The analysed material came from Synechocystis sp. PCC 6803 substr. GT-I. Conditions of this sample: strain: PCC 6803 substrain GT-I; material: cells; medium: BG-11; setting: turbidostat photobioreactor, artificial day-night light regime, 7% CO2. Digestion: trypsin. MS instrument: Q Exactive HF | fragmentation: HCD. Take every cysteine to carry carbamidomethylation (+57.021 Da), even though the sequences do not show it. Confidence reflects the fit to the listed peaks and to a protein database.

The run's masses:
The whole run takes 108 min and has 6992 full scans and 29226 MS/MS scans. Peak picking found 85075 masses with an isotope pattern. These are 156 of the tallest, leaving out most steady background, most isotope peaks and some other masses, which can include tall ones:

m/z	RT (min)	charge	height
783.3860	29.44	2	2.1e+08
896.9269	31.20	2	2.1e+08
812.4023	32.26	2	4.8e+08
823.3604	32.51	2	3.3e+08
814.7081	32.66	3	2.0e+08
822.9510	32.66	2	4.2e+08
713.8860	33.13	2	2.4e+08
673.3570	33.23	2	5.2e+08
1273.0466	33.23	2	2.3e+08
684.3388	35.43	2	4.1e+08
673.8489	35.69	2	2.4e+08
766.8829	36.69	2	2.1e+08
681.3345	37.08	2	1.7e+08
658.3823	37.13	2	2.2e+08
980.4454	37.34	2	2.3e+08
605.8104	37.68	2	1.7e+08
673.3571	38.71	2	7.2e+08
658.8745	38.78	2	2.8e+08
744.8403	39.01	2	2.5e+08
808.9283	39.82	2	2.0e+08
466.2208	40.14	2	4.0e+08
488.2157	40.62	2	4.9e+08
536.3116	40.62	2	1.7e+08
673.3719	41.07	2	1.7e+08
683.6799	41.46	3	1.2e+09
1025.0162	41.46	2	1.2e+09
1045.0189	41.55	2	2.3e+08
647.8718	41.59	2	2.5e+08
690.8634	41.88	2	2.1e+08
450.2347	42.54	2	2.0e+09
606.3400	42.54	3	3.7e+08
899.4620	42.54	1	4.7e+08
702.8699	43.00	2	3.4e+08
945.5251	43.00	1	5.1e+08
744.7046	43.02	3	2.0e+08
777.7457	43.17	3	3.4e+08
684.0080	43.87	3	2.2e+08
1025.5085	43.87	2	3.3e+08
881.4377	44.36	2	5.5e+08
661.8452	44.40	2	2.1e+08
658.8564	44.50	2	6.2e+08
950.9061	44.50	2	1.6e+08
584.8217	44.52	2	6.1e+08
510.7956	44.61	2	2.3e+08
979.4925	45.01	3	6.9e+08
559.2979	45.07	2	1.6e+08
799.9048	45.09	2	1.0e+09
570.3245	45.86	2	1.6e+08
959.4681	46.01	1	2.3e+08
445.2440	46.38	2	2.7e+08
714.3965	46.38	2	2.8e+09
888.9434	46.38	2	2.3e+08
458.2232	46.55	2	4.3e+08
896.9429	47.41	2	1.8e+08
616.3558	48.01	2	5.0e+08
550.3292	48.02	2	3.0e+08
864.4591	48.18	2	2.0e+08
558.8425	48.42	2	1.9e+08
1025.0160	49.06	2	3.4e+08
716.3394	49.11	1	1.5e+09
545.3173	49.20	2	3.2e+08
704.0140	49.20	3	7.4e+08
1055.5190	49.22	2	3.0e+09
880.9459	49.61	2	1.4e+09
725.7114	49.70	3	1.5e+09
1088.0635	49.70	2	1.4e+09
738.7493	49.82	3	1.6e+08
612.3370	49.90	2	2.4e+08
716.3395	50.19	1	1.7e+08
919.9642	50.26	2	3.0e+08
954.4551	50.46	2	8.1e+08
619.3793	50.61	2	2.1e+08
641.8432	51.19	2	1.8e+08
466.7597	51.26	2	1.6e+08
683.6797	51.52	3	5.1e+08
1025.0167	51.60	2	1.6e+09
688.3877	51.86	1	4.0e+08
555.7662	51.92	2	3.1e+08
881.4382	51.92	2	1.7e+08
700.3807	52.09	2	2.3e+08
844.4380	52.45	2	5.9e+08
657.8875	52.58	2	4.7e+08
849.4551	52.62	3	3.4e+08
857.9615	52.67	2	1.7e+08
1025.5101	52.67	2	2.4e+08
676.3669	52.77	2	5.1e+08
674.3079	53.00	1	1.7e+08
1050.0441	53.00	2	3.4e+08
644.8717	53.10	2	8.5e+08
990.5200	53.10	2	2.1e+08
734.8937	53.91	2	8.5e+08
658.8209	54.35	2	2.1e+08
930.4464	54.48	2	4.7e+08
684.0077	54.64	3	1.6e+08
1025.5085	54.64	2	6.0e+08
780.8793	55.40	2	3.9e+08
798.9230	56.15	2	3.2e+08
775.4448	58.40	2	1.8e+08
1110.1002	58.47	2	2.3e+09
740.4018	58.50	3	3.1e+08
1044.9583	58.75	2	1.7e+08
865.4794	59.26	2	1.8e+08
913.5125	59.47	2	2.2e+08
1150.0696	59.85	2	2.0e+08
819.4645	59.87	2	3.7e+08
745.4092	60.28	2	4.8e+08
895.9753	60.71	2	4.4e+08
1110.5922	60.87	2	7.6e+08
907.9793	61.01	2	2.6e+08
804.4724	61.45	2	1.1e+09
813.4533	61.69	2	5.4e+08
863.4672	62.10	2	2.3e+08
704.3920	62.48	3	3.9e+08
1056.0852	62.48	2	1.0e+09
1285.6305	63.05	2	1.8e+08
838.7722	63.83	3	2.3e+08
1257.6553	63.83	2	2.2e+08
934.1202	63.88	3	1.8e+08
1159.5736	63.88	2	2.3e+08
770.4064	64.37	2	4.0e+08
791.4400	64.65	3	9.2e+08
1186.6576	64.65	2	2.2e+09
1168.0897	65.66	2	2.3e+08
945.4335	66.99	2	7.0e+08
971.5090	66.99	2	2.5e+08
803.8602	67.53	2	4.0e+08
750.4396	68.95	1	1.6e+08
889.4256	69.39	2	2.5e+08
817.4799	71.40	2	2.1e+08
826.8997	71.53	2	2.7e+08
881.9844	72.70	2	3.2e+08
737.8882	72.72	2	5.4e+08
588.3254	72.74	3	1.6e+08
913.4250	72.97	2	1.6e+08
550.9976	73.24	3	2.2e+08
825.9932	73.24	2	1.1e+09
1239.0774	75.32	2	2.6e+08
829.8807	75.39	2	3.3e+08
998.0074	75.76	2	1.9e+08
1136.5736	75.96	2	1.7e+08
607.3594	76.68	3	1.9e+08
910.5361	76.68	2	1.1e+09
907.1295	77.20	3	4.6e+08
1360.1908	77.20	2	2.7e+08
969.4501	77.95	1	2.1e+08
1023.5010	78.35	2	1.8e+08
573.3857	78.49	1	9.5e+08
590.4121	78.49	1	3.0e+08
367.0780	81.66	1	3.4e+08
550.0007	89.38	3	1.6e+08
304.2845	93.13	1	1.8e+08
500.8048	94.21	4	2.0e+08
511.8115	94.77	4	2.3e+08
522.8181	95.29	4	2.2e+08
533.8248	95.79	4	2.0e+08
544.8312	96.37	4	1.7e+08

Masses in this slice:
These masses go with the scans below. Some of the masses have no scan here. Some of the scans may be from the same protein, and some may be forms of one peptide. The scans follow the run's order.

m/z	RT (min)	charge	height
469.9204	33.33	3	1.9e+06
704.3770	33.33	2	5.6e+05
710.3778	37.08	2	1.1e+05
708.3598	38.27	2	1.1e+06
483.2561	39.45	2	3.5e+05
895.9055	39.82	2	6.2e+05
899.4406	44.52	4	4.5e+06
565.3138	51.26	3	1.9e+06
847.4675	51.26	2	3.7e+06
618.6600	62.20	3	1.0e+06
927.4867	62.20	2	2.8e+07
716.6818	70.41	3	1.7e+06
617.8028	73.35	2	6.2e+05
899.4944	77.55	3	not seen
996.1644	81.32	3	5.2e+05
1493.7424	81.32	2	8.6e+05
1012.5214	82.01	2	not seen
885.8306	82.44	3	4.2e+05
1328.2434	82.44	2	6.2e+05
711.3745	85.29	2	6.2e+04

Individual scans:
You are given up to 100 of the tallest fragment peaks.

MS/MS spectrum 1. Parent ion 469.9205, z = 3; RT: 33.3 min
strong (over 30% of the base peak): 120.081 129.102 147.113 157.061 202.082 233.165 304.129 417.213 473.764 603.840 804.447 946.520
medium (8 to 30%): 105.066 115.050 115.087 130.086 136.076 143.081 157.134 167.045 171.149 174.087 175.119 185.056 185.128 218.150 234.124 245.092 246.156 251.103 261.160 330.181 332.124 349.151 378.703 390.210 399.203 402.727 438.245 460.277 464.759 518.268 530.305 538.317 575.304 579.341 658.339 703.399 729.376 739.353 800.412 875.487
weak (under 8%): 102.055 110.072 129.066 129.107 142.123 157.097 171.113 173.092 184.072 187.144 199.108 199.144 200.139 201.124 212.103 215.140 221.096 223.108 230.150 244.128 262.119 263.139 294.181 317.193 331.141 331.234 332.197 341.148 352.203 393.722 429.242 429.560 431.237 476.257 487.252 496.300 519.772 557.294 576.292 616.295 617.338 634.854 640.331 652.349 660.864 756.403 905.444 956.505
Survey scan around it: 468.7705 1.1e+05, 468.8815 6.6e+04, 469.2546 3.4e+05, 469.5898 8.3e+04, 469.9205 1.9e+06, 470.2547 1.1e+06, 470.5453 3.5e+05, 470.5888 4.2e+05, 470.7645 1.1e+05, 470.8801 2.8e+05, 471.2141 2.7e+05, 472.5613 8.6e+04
Peptide: SNFIAATKDELAK (high)
Fragment matches:
imm E: 102.055
internal-AA-CO: 115.087
imm F: 120.081
y1-H2O: 129.102
y1-NH3: 130.086
internal-AA: 143.081
y1: 147.113
internal-IA-CO: 157.134
internal-AT: 173.092
a2: 174.087
b2-H2O: 184.072
b2-NH3: 185.056
internal-IA: 185.128
y2-H2O: 200.139
y2-NH3: 201.124
b2: 202.082
y2: 218.150
internal-TK: 230.150
internal-FI-CO: 233.165
internal-NF-CO: 234.124
internal-KD: 244.128
internal-FI: 261.160
internal-NF: 262.119
b3-H2O: 331.141
y3: 331.234
b3-NH3: 332.124
internal-FIA: 332.197
b3: 349.151
y6++: 352.203
y7-H2O++: 393.722
y7++: 402.727
y8-H2O++: 429.242
y8++: 438.245
y4: 460.277
y9-H2O++: 464.759
y9++: 473.764
y10++: 530.305
y5-H2O: 557.294
y5: 575.304
y11++: 603.840
y12-NH3++: 652.349
y12++: 660.864
y6: 703.399
y7: 804.447
y8: 875.487
y9: 946.520

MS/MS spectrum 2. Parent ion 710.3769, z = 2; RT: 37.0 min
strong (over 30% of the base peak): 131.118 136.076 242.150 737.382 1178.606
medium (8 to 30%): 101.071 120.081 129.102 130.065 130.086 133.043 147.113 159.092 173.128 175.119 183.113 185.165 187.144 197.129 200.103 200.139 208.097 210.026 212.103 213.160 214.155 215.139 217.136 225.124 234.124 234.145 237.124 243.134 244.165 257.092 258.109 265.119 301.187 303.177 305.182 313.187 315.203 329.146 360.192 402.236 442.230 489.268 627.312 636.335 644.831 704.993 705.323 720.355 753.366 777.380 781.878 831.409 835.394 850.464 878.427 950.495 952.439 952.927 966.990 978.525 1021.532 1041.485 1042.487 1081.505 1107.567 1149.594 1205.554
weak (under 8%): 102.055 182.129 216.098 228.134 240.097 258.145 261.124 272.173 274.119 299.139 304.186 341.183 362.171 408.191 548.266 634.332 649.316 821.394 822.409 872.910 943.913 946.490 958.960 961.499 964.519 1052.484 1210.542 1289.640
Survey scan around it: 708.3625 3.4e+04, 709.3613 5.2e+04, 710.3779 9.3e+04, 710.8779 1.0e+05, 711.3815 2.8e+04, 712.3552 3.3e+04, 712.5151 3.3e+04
Peptide: LQAEQITFSSPAK (high)
Fragment matches:
imm Q: 101.071
imm E: 102.055
imm F: 120.081
y1-H2O: 129.102
y1-NH3: 130.086
y1: 147.113
y2-H2O: 200.139
a2: 214.155
b2-NH3: 225.124
b2: 242.150
b3: 313.187
y3: 315.203
internal-QAE: 329.146
y7-H2O++: 360.192
y4: 402.236
b4: 442.230
y5: 489.268
y6: 636.335
y12-H2O++: 644.831
y7-NH3: 720.355
y7: 737.382
y8: 850.464
y9-NH3: 961.499
y9: 978.525
y10: 1107.567
y11: 1178.606
y12-NH3: 1289.640

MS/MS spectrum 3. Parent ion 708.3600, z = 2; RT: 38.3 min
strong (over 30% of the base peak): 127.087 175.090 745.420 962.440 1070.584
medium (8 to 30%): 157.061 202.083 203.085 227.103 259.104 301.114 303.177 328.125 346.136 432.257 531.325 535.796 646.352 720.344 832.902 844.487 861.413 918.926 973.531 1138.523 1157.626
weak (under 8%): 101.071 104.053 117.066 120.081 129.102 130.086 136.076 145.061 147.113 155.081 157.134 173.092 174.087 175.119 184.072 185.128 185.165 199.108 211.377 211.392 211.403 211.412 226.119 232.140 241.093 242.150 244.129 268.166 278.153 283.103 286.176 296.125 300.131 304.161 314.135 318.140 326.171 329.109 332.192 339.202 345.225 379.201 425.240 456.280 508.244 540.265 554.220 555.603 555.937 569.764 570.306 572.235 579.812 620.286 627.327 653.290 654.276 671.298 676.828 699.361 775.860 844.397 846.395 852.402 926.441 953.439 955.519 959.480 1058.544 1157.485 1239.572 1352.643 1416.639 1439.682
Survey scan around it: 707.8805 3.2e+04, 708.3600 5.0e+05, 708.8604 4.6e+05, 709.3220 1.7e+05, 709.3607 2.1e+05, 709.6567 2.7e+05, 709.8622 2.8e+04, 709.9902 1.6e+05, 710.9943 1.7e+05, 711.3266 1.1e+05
Peptide: GSNSPEVVDVSLGR (high)
Fragment matches:
a2: 117.066
b2: 145.061
internal-SN-CO: 174.087
y1: 175.119
internal-SN-H2O: 184.072
internal-PE-CO: 199.108
internal-SN: 202.083
internal-PE: 227.103
y2: 232.140
b3-H2O: 241.093
b3: 259.104
internal-SPE-H2O: 296.125
internal-SPE: 314.135
a4: 318.140
internal-PEV: 326.171
b4-H2O: 328.125
b4-NH3: 329.109
y3: 345.225
b4: 346.136
internal-PEVV: 425.240
y4: 432.257
y5: 531.325
y10++: 535.796
internal-PEVVD: 540.265
b6-H2O: 554.220
y11-H2O++: 570.306
b6: 572.235
y12-H2O++: 627.327
y6: 646.352
b7-H2O: 653.290
b7-NH3: 654.276
b7: 671.298
p-H2O++: 699.361
y7: 745.420
y8: 844.487
y9-H2O: 955.519
y9: 973.531
y10: 1070.584
y11: 1157.626
Probably mixed in: AMSDGPQSLTPDRFDETMK (3+), giving y1 147.113, b2 203.085, y2 278.153, y3 379.201, y4 508.244, y7 926.441, y9 1138.523, y10 1239.572, y11 1352.643, y12 1439.682

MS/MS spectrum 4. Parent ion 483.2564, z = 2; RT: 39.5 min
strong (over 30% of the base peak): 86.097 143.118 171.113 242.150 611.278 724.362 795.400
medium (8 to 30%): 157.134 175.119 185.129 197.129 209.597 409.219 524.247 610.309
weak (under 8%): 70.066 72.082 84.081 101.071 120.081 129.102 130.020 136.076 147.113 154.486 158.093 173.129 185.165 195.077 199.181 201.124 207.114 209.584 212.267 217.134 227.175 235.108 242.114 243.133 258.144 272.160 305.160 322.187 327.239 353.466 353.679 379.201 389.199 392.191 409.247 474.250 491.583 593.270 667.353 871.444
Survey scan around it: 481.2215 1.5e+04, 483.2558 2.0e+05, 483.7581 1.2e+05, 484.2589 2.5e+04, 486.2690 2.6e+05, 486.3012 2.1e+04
Peptide: GLALSDSFR (high)
Fragment matches:
imm L/I: 86.097
imm F: 120.081
a2: 143.118
internal-LA-CO: 157.134
y1-NH3: 158.093
b2: 171.113
internal-LS-CO: 173.129
y1: 175.119
internal-LA: 185.129
internal-LS: 201.124
internal-SF-CO: 207.114
internal-SF: 235.108
b3: 242.150
internal-ALS: 272.160
y2-NH3: 305.160
y2: 322.187
y6-H2O++: 353.679
y7-H2O++: 389.199
y3-NH3: 392.191
y3: 409.219
p-H2O++: 474.250
y4: 524.247
y5-H2O: 593.270
y5: 611.278
y6: 724.362
y7: 795.400

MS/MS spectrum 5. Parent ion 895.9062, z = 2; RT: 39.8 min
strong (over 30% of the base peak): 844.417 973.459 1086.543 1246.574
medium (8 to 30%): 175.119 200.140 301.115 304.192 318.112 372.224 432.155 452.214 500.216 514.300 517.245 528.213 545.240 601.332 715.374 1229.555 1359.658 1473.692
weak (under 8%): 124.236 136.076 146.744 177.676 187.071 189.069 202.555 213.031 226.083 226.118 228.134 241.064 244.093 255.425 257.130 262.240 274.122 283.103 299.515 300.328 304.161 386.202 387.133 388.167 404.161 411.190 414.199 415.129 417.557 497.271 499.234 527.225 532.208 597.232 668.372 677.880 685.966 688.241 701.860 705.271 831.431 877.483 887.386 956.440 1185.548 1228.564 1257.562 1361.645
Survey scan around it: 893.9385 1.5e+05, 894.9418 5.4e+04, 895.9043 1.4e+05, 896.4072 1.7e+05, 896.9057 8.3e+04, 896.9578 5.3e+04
Peptide: MGENICLEENSPIER (high)
Fragment matches:
y1: 175.119
internal-GE: 187.071
b2: 189.069
internal-NI-CO: 200.140
internal-EN-H2O: 226.083
internal-NI: 228.134
internal-EN: 244.093
internal-IC: 274.122
internal-GEN-H2O: 283.103
internal-GEN: 301.115
y2: 304.161
b3: 318.112
internal-NIC: 388.167
a4: 404.161
y7-NH3++: 414.199
b4-NH3: 415.129
b4: 432.155
y4-NH3: 497.271
y4: 514.300
a5: 517.245
b5-H2O: 527.225
b5-NH3: 528.213
internal-CLEE: 532.208
b5: 545.240
y5: 601.332
b6-NH3: 688.241
b6: 705.271
y6: 715.374
y7: 844.417
p-NH3++: 887.386
y8-NH3: 956.440
y8: 973.459
y9: 1086.543
y10-H2O: 1228.564
y10-NH3: 1229.555
y10: 1246.574
y11: 1359.658
y12: 1473.692

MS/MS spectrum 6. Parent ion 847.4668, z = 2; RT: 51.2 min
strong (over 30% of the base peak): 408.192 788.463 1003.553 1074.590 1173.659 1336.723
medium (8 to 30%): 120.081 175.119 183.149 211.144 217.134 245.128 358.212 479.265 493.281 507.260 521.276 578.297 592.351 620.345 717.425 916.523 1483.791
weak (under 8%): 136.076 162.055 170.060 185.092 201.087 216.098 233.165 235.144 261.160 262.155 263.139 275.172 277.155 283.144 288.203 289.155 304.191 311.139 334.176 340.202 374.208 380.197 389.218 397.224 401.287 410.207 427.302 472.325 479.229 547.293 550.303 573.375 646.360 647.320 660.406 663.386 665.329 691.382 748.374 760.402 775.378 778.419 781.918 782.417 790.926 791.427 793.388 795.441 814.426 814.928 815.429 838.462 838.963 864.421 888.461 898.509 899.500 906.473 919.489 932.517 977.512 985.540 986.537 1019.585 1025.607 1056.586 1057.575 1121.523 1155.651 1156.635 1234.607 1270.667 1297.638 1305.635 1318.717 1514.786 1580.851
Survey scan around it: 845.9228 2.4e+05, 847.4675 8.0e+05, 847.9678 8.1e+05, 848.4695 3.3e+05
Peptide: LPFYVASQAGSTALIR (high)
Fragment matches:
imm F: 120.081
imm Y: 136.076
y1: 175.119
a2: 183.149
b2: 211.144
internal-SQ: 216.098
internal-PF-CO: 217.134
internal-YV-CO: 235.144
internal-PF: 245.128
internal-YV: 263.139
internal-FY-CO: 283.144
y2: 288.203
internal-FY: 311.139
internal-YVA: 334.176
b3-H2O: 340.202
b3: 358.212
y3: 401.287
internal-PFY: 408.192
internal-FYV: 410.207
y4: 472.325
a4: 493.281
internal-PFYV: 507.260
b4: 521.276
y5: 573.375
internal-PFYVA: 578.297
a5: 592.351
b5: 620.345
y6: 660.406
a6: 663.386
internal-PFYVAS: 665.329
b6: 691.382
y7: 717.425
b7-H2O: 760.402
b7: 778.419
y15-H2O++: 781.918
y15-NH3++: 782.417
y8: 788.463
y15++: 790.926
y15++ 13C: 791.427
p-H2O++: 838.462
b8-H2O: 888.461
y9-H2O: 898.509
y9-NH3: 899.500
b8: 906.473
y9: 916.523
b9: 977.512
y10-H2O: 985.540
y10: 1003.553
y11-H2O: 1056.586
y11: 1074.590
y12-H2O: 1155.651
y12-NH3: 1156.635
y12: 1173.659
y13-H2O: 1318.717
y13: 1336.723
y14: 1483.791
y15: 1580.851

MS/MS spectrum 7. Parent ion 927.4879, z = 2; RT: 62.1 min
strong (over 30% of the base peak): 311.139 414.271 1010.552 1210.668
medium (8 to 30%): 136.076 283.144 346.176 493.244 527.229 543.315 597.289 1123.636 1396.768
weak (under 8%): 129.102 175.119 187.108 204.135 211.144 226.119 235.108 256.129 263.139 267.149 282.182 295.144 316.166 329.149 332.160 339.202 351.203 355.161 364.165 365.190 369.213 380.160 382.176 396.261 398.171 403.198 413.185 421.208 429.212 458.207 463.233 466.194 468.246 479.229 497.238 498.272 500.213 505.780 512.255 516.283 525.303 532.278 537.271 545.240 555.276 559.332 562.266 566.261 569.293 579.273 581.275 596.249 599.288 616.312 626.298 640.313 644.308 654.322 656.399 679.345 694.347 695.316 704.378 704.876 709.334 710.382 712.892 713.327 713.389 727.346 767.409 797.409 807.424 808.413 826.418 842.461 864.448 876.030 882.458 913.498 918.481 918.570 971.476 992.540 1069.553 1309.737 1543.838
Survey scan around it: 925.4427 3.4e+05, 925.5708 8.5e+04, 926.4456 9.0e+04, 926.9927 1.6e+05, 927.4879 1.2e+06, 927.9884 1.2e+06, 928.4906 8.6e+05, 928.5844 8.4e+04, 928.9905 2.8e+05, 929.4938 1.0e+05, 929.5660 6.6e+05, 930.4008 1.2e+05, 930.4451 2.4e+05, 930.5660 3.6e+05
Peptide: YFFSVSLPAGEIEPLGK (high)
Fragment matches:
y1-H2O: 129.102
imm Y: 136.076
y2-NH3: 187.108
y2: 204.135
internal-LP: 211.144
internal-PAG: 226.119
internal-FS: 235.108
internal-FF-CO: 267.149
internal-LPA: 282.182
a2: 283.144
internal-FF: 295.144
b2: 311.139
internal-LPAG: 339.202
internal-PAGE: 355.161
internal-FFS-H2O: 364.165
internal-SLPA: 369.213
internal-FFS: 382.176
y4-H2O: 396.261
y4: 414.271
internal-FSVS: 421.208
b3: 458.207
internal-PAGEI: 468.246
y10++: 505.780
y5-H2O: 525.303
b4-H2O: 527.229
y5: 543.315
b4: 545.240
internal-PAGEIE: 597.289
a5: 616.312
b5-H2O: 626.298
b5: 644.308
y6: 656.399
b6-H2O: 713.327
b7-H2O: 826.418
y8: 842.461
y9: 913.498
p-H2O++: 918.481
y10-H2O: 992.540
y10: 1010.552
y11: 1123.636
y12: 1210.668
y13: 1309.737
y14: 1396.768
y15: 1543.838

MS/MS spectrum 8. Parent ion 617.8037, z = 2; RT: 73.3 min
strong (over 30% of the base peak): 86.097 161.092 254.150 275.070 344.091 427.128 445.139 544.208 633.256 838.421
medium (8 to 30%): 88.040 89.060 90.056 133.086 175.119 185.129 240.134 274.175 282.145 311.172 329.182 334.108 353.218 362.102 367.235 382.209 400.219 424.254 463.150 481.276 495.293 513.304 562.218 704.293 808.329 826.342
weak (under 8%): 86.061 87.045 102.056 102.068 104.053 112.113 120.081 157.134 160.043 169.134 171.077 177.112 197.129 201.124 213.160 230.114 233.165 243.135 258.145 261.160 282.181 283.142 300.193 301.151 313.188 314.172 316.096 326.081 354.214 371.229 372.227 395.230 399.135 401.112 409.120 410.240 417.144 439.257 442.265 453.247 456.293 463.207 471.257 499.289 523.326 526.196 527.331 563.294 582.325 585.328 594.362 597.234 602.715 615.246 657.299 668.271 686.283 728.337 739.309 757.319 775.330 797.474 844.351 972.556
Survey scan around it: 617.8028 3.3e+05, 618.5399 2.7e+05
Peptide: not identified

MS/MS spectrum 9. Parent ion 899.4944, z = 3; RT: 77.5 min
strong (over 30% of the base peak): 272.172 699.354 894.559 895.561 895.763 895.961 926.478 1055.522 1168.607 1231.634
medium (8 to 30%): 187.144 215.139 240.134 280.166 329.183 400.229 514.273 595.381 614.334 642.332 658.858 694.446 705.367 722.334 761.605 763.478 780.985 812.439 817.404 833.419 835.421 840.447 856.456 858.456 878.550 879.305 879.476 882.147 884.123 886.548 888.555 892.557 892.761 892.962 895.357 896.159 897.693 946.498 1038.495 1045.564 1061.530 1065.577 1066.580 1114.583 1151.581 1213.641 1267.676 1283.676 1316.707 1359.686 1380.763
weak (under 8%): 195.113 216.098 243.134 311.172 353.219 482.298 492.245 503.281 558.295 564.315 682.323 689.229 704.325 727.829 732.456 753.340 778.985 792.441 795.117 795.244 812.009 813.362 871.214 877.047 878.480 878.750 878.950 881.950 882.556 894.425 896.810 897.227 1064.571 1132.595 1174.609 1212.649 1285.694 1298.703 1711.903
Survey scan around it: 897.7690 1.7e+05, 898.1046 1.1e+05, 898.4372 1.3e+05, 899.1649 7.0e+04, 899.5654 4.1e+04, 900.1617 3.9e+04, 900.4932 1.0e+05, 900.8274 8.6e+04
Peptide: LSQYTELPLSLALVLENLGQNQPR (high)
Fragment matches:
y2: 272.172
b3-H2O: 311.172
b3: 329.183
y3: 400.229
internal-PLSLA: 482.298
b4: 492.245
y4: 514.273
internal-PLSLAL: 595.381
y5: 642.332
y6-NH3: 682.323
y6: 699.354
b6-H2O: 704.325
b6: 722.334
y7: 812.439
b7-H2O: 817.404
b7: 835.421
y8: 926.478
y9-NH3: 1038.495
b9: 1045.564
y9: 1055.522
b10-H2O: 1114.583
b10: 1132.595
y10-NH3: 1151.581
y10: 1168.607
y11: 1267.676
y23-NH3++: 1283.676
b12-H2O: 1298.703
b12: 1316.707
y12: 1380.763

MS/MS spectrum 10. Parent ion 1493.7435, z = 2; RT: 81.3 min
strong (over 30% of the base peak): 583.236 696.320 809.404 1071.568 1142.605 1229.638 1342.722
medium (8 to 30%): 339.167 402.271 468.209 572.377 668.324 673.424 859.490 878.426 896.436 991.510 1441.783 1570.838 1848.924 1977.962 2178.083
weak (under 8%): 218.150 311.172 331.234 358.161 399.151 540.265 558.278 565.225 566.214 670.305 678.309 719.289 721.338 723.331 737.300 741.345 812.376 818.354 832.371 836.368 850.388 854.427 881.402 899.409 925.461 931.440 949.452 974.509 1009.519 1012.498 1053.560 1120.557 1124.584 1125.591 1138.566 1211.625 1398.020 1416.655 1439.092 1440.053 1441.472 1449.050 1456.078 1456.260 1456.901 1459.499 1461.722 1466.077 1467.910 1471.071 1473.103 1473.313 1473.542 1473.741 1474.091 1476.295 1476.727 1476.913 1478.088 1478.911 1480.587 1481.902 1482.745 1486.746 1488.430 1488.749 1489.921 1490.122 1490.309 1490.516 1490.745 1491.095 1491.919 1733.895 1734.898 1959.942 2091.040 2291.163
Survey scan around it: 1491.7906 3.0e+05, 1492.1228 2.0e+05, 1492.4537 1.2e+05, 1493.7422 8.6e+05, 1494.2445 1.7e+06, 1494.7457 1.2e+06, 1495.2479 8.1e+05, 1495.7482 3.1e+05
Peptide: [Gln->pyro-Glu]-QNIEDILSLEDYEVISAPDGETGLALAK (high)
Fragment matches:
y2: 218.150
a3: 311.172
y3: 331.234
b3: 339.167
internal-IED: 358.161
internal-PDGE: 399.151
y4: 402.271
b4: 468.209
b5-H2O: 565.225
b5-NH3: 566.214
y6: 572.377
b5: 583.236
a6: 668.324
y7: 673.424
b6-H2O: 678.309
b6: 696.320
b7: 809.404
y9: 859.490
b8-H2O: 878.426
b8: 896.436
y10: 974.509
b9-H2O: 991.510
b9: 1009.519
y11-H2O: 1053.560
y11: 1071.568
b10-H2O: 1120.557
b10: 1138.566
y12: 1142.605
y13-H2O: 1211.625
y13: 1229.638
y14: 1342.722
b12: 1416.655
y15: 1441.783
y16: 1570.838
y17: 1733.895
y17 13C: 1734.898
y18: 1848.924
y19-H2O: 1959.942
y19: 1977.962
y20: 2091.040
y21: 2178.083
y22: 2291.163

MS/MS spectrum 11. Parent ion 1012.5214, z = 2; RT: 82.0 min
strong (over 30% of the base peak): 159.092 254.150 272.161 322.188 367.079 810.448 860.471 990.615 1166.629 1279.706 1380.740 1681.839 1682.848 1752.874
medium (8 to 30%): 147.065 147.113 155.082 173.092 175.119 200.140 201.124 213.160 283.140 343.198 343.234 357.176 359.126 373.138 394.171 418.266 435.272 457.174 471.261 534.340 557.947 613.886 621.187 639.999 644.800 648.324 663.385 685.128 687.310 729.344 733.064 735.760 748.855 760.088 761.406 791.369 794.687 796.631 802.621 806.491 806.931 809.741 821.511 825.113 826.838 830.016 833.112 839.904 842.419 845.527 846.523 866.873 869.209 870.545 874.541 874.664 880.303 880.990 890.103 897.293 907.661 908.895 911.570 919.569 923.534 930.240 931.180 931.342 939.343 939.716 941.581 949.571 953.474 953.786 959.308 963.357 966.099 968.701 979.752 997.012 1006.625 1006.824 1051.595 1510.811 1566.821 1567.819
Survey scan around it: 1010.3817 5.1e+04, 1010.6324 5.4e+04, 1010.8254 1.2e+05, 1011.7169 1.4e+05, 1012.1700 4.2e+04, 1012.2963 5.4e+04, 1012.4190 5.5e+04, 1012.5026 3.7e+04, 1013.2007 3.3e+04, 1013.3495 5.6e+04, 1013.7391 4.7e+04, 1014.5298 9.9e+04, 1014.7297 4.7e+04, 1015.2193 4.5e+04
Peptide: ATVAN[Deamidated]GETLDQLFEVIFR (fairly high)
Fragment matches:
b2-H2O: 155.082
b2: 173.092
y1: 175.119
b3-H2O: 254.150
b3: 272.161
y2: 322.188
b4: 343.198
internal-LDQ: 357.176
internal-AN[Deamidated]GE: 373.138
y3: 435.272
y4: 534.340
y5: 663.385
y6: 810.448
y7: 923.534
y8: 1051.595
y9: 1166.629
y10: 1279.706
y13: 1566.821
y13 13C: 1567.819
y14: 1681.839
y14 13C: 1682.848
y15: 1752.874

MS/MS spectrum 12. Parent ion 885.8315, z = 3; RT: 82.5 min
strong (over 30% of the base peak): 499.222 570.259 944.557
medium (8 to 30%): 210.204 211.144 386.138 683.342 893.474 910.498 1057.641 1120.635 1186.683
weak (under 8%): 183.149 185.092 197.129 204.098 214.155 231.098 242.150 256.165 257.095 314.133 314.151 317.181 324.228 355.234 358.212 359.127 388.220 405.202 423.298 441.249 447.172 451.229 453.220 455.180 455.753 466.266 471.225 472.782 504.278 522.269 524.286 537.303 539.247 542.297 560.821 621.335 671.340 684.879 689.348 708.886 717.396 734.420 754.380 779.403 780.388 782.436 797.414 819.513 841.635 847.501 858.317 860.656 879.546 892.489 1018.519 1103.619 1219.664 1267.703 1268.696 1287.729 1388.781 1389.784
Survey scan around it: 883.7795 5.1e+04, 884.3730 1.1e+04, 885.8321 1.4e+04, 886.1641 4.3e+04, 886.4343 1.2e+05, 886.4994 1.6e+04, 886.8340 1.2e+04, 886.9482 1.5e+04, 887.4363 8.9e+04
Peptide: QLLQAENLPLFTTEIPLLVAFER (high)
Fragment matches:
internal-LP-CO: 183.149
internal-LP: 211.144
a2: 214.155
internal-TE: 231.098
b2: 242.150
internal-LPL: 324.228
b3: 355.234
internal-PLF: 358.212
internal-PLLV: 423.298
y3: 451.229
b4-NH3: 466.266
y8++: 472.782
y4: 522.269
b5-NH3: 537.303
y5: 621.335
internal-PLFTTE: 689.348
y6-NH3: 717.396
y6: 734.420
b7-H2O: 779.403
b7-NH3: 780.388
b7: 797.414
y7: 847.501
b8-H2O: 892.489
b8-NH3: 893.474
b8: 910.498
y8: 944.557
y9: 1057.641
b10-NH3: 1103.619
b10: 1120.635
y10: 1186.683
b11: 1267.703
b11 13C: 1268.696
y11: 1287.729
y12: 1388.781
y12 13C: 1389.784

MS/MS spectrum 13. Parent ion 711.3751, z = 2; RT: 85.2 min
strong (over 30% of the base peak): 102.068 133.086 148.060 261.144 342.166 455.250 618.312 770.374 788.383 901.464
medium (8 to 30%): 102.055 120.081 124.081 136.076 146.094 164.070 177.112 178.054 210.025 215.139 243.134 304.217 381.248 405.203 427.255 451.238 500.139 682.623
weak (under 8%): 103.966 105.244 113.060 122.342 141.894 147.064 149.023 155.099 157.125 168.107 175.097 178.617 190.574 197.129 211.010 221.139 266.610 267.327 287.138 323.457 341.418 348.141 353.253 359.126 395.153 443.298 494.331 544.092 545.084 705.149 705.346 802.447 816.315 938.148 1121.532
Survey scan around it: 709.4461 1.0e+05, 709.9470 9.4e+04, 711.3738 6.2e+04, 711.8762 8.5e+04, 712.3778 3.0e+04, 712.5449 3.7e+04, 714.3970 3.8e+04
Peptide: [Delta:H(2)C(2)]-ISDIYSTLIEIE (fairly high)
Fragment matches:
imm E: 102.055
imm Y: 136.076
y1: 148.060
y2-H2O: 243.134
y2: 261.144
b3: 342.166
a4: 427.255
b4: 455.250
b5: 618.312
b6: 705.346
b7-H2O: 788.383
b8-H2O: 901.464

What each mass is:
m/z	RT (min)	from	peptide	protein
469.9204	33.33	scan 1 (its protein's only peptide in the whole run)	SNFIAATKDELAK	secE (rests on one peptide)
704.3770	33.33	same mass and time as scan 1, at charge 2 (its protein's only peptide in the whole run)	SNFIAATKDELAK	secE (rests on one peptide)
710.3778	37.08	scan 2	LQAEQITFSSPAK	Circadian input-output histidine kinase CikA (P73828)
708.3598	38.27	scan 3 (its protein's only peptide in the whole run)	GSNSPEVVDVSLGR	Sll7044 protein (Q6ZEF4) (rests on one peptide)
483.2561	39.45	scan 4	GLALSDSFR	cpcL
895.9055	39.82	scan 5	MGENICLEENSPIER	Slr1063 protein (P72899)
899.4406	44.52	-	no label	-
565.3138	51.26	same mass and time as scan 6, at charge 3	LPFYVASQAGSTALIR	Slr0929 protein (Q55501)
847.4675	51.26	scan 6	LPFYVASQAGSTALIR	Slr0929 protein (Q55501)
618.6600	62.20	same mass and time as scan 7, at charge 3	YFFSVSLPAGEIEPLGK	Slr1266 protein (P74179)
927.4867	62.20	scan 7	YFFSVSLPAGEIEPLGK	Slr1266 protein (P74179)
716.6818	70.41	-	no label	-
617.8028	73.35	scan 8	no label	-
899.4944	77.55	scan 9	LSQYTELPLSLALVLENLGQNQPR	histidine kinase (P74288)
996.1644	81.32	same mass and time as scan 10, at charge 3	[Gln->pyro-Glu]-QNIEDILSLEDYEVISAPDGETGLALAK	histidine kinase (P74288)
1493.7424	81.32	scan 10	[Gln->pyro-Glu]-QNIEDILSLEDYEVISAPDGETGLALAK	histidine kinase (P74288)
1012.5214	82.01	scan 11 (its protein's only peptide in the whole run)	ATVAN[Deamidated]GETLDQLFEVIFR	Type I restriction enzyme endonuclease subunit (Q6YRQ2) (rests on one peptide)
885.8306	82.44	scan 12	QLLQAENLPLFTTEIPLLVAFER	Slr0929 protein (Q55501)
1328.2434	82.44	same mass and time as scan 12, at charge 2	QLLQAENLPLFTTEIPLLVAFER	Slr0929 protein (Q55501)
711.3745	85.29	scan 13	[Delta:H(2)C(2)]-ISDIYSTLIEIE	Slr1063 protein (P72899)

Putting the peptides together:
- Scans 5 and 13: 2 peptides of Slr1063 protein (slr1063, P72899). These scans cover residues 135-149 and 678-689 of its 689 residues.
- Scans 6 and 12: 2 peptides of Slr0929 protein (slr0929, Q55501). These scans cover residues 51-66 and 141-163 of its 195 residues.
- Scans 9 and 10: 2 peptides of histidine kinase (sll1555, P74288). These scans cover residues 15-42 and 218-241 of its 368 residues.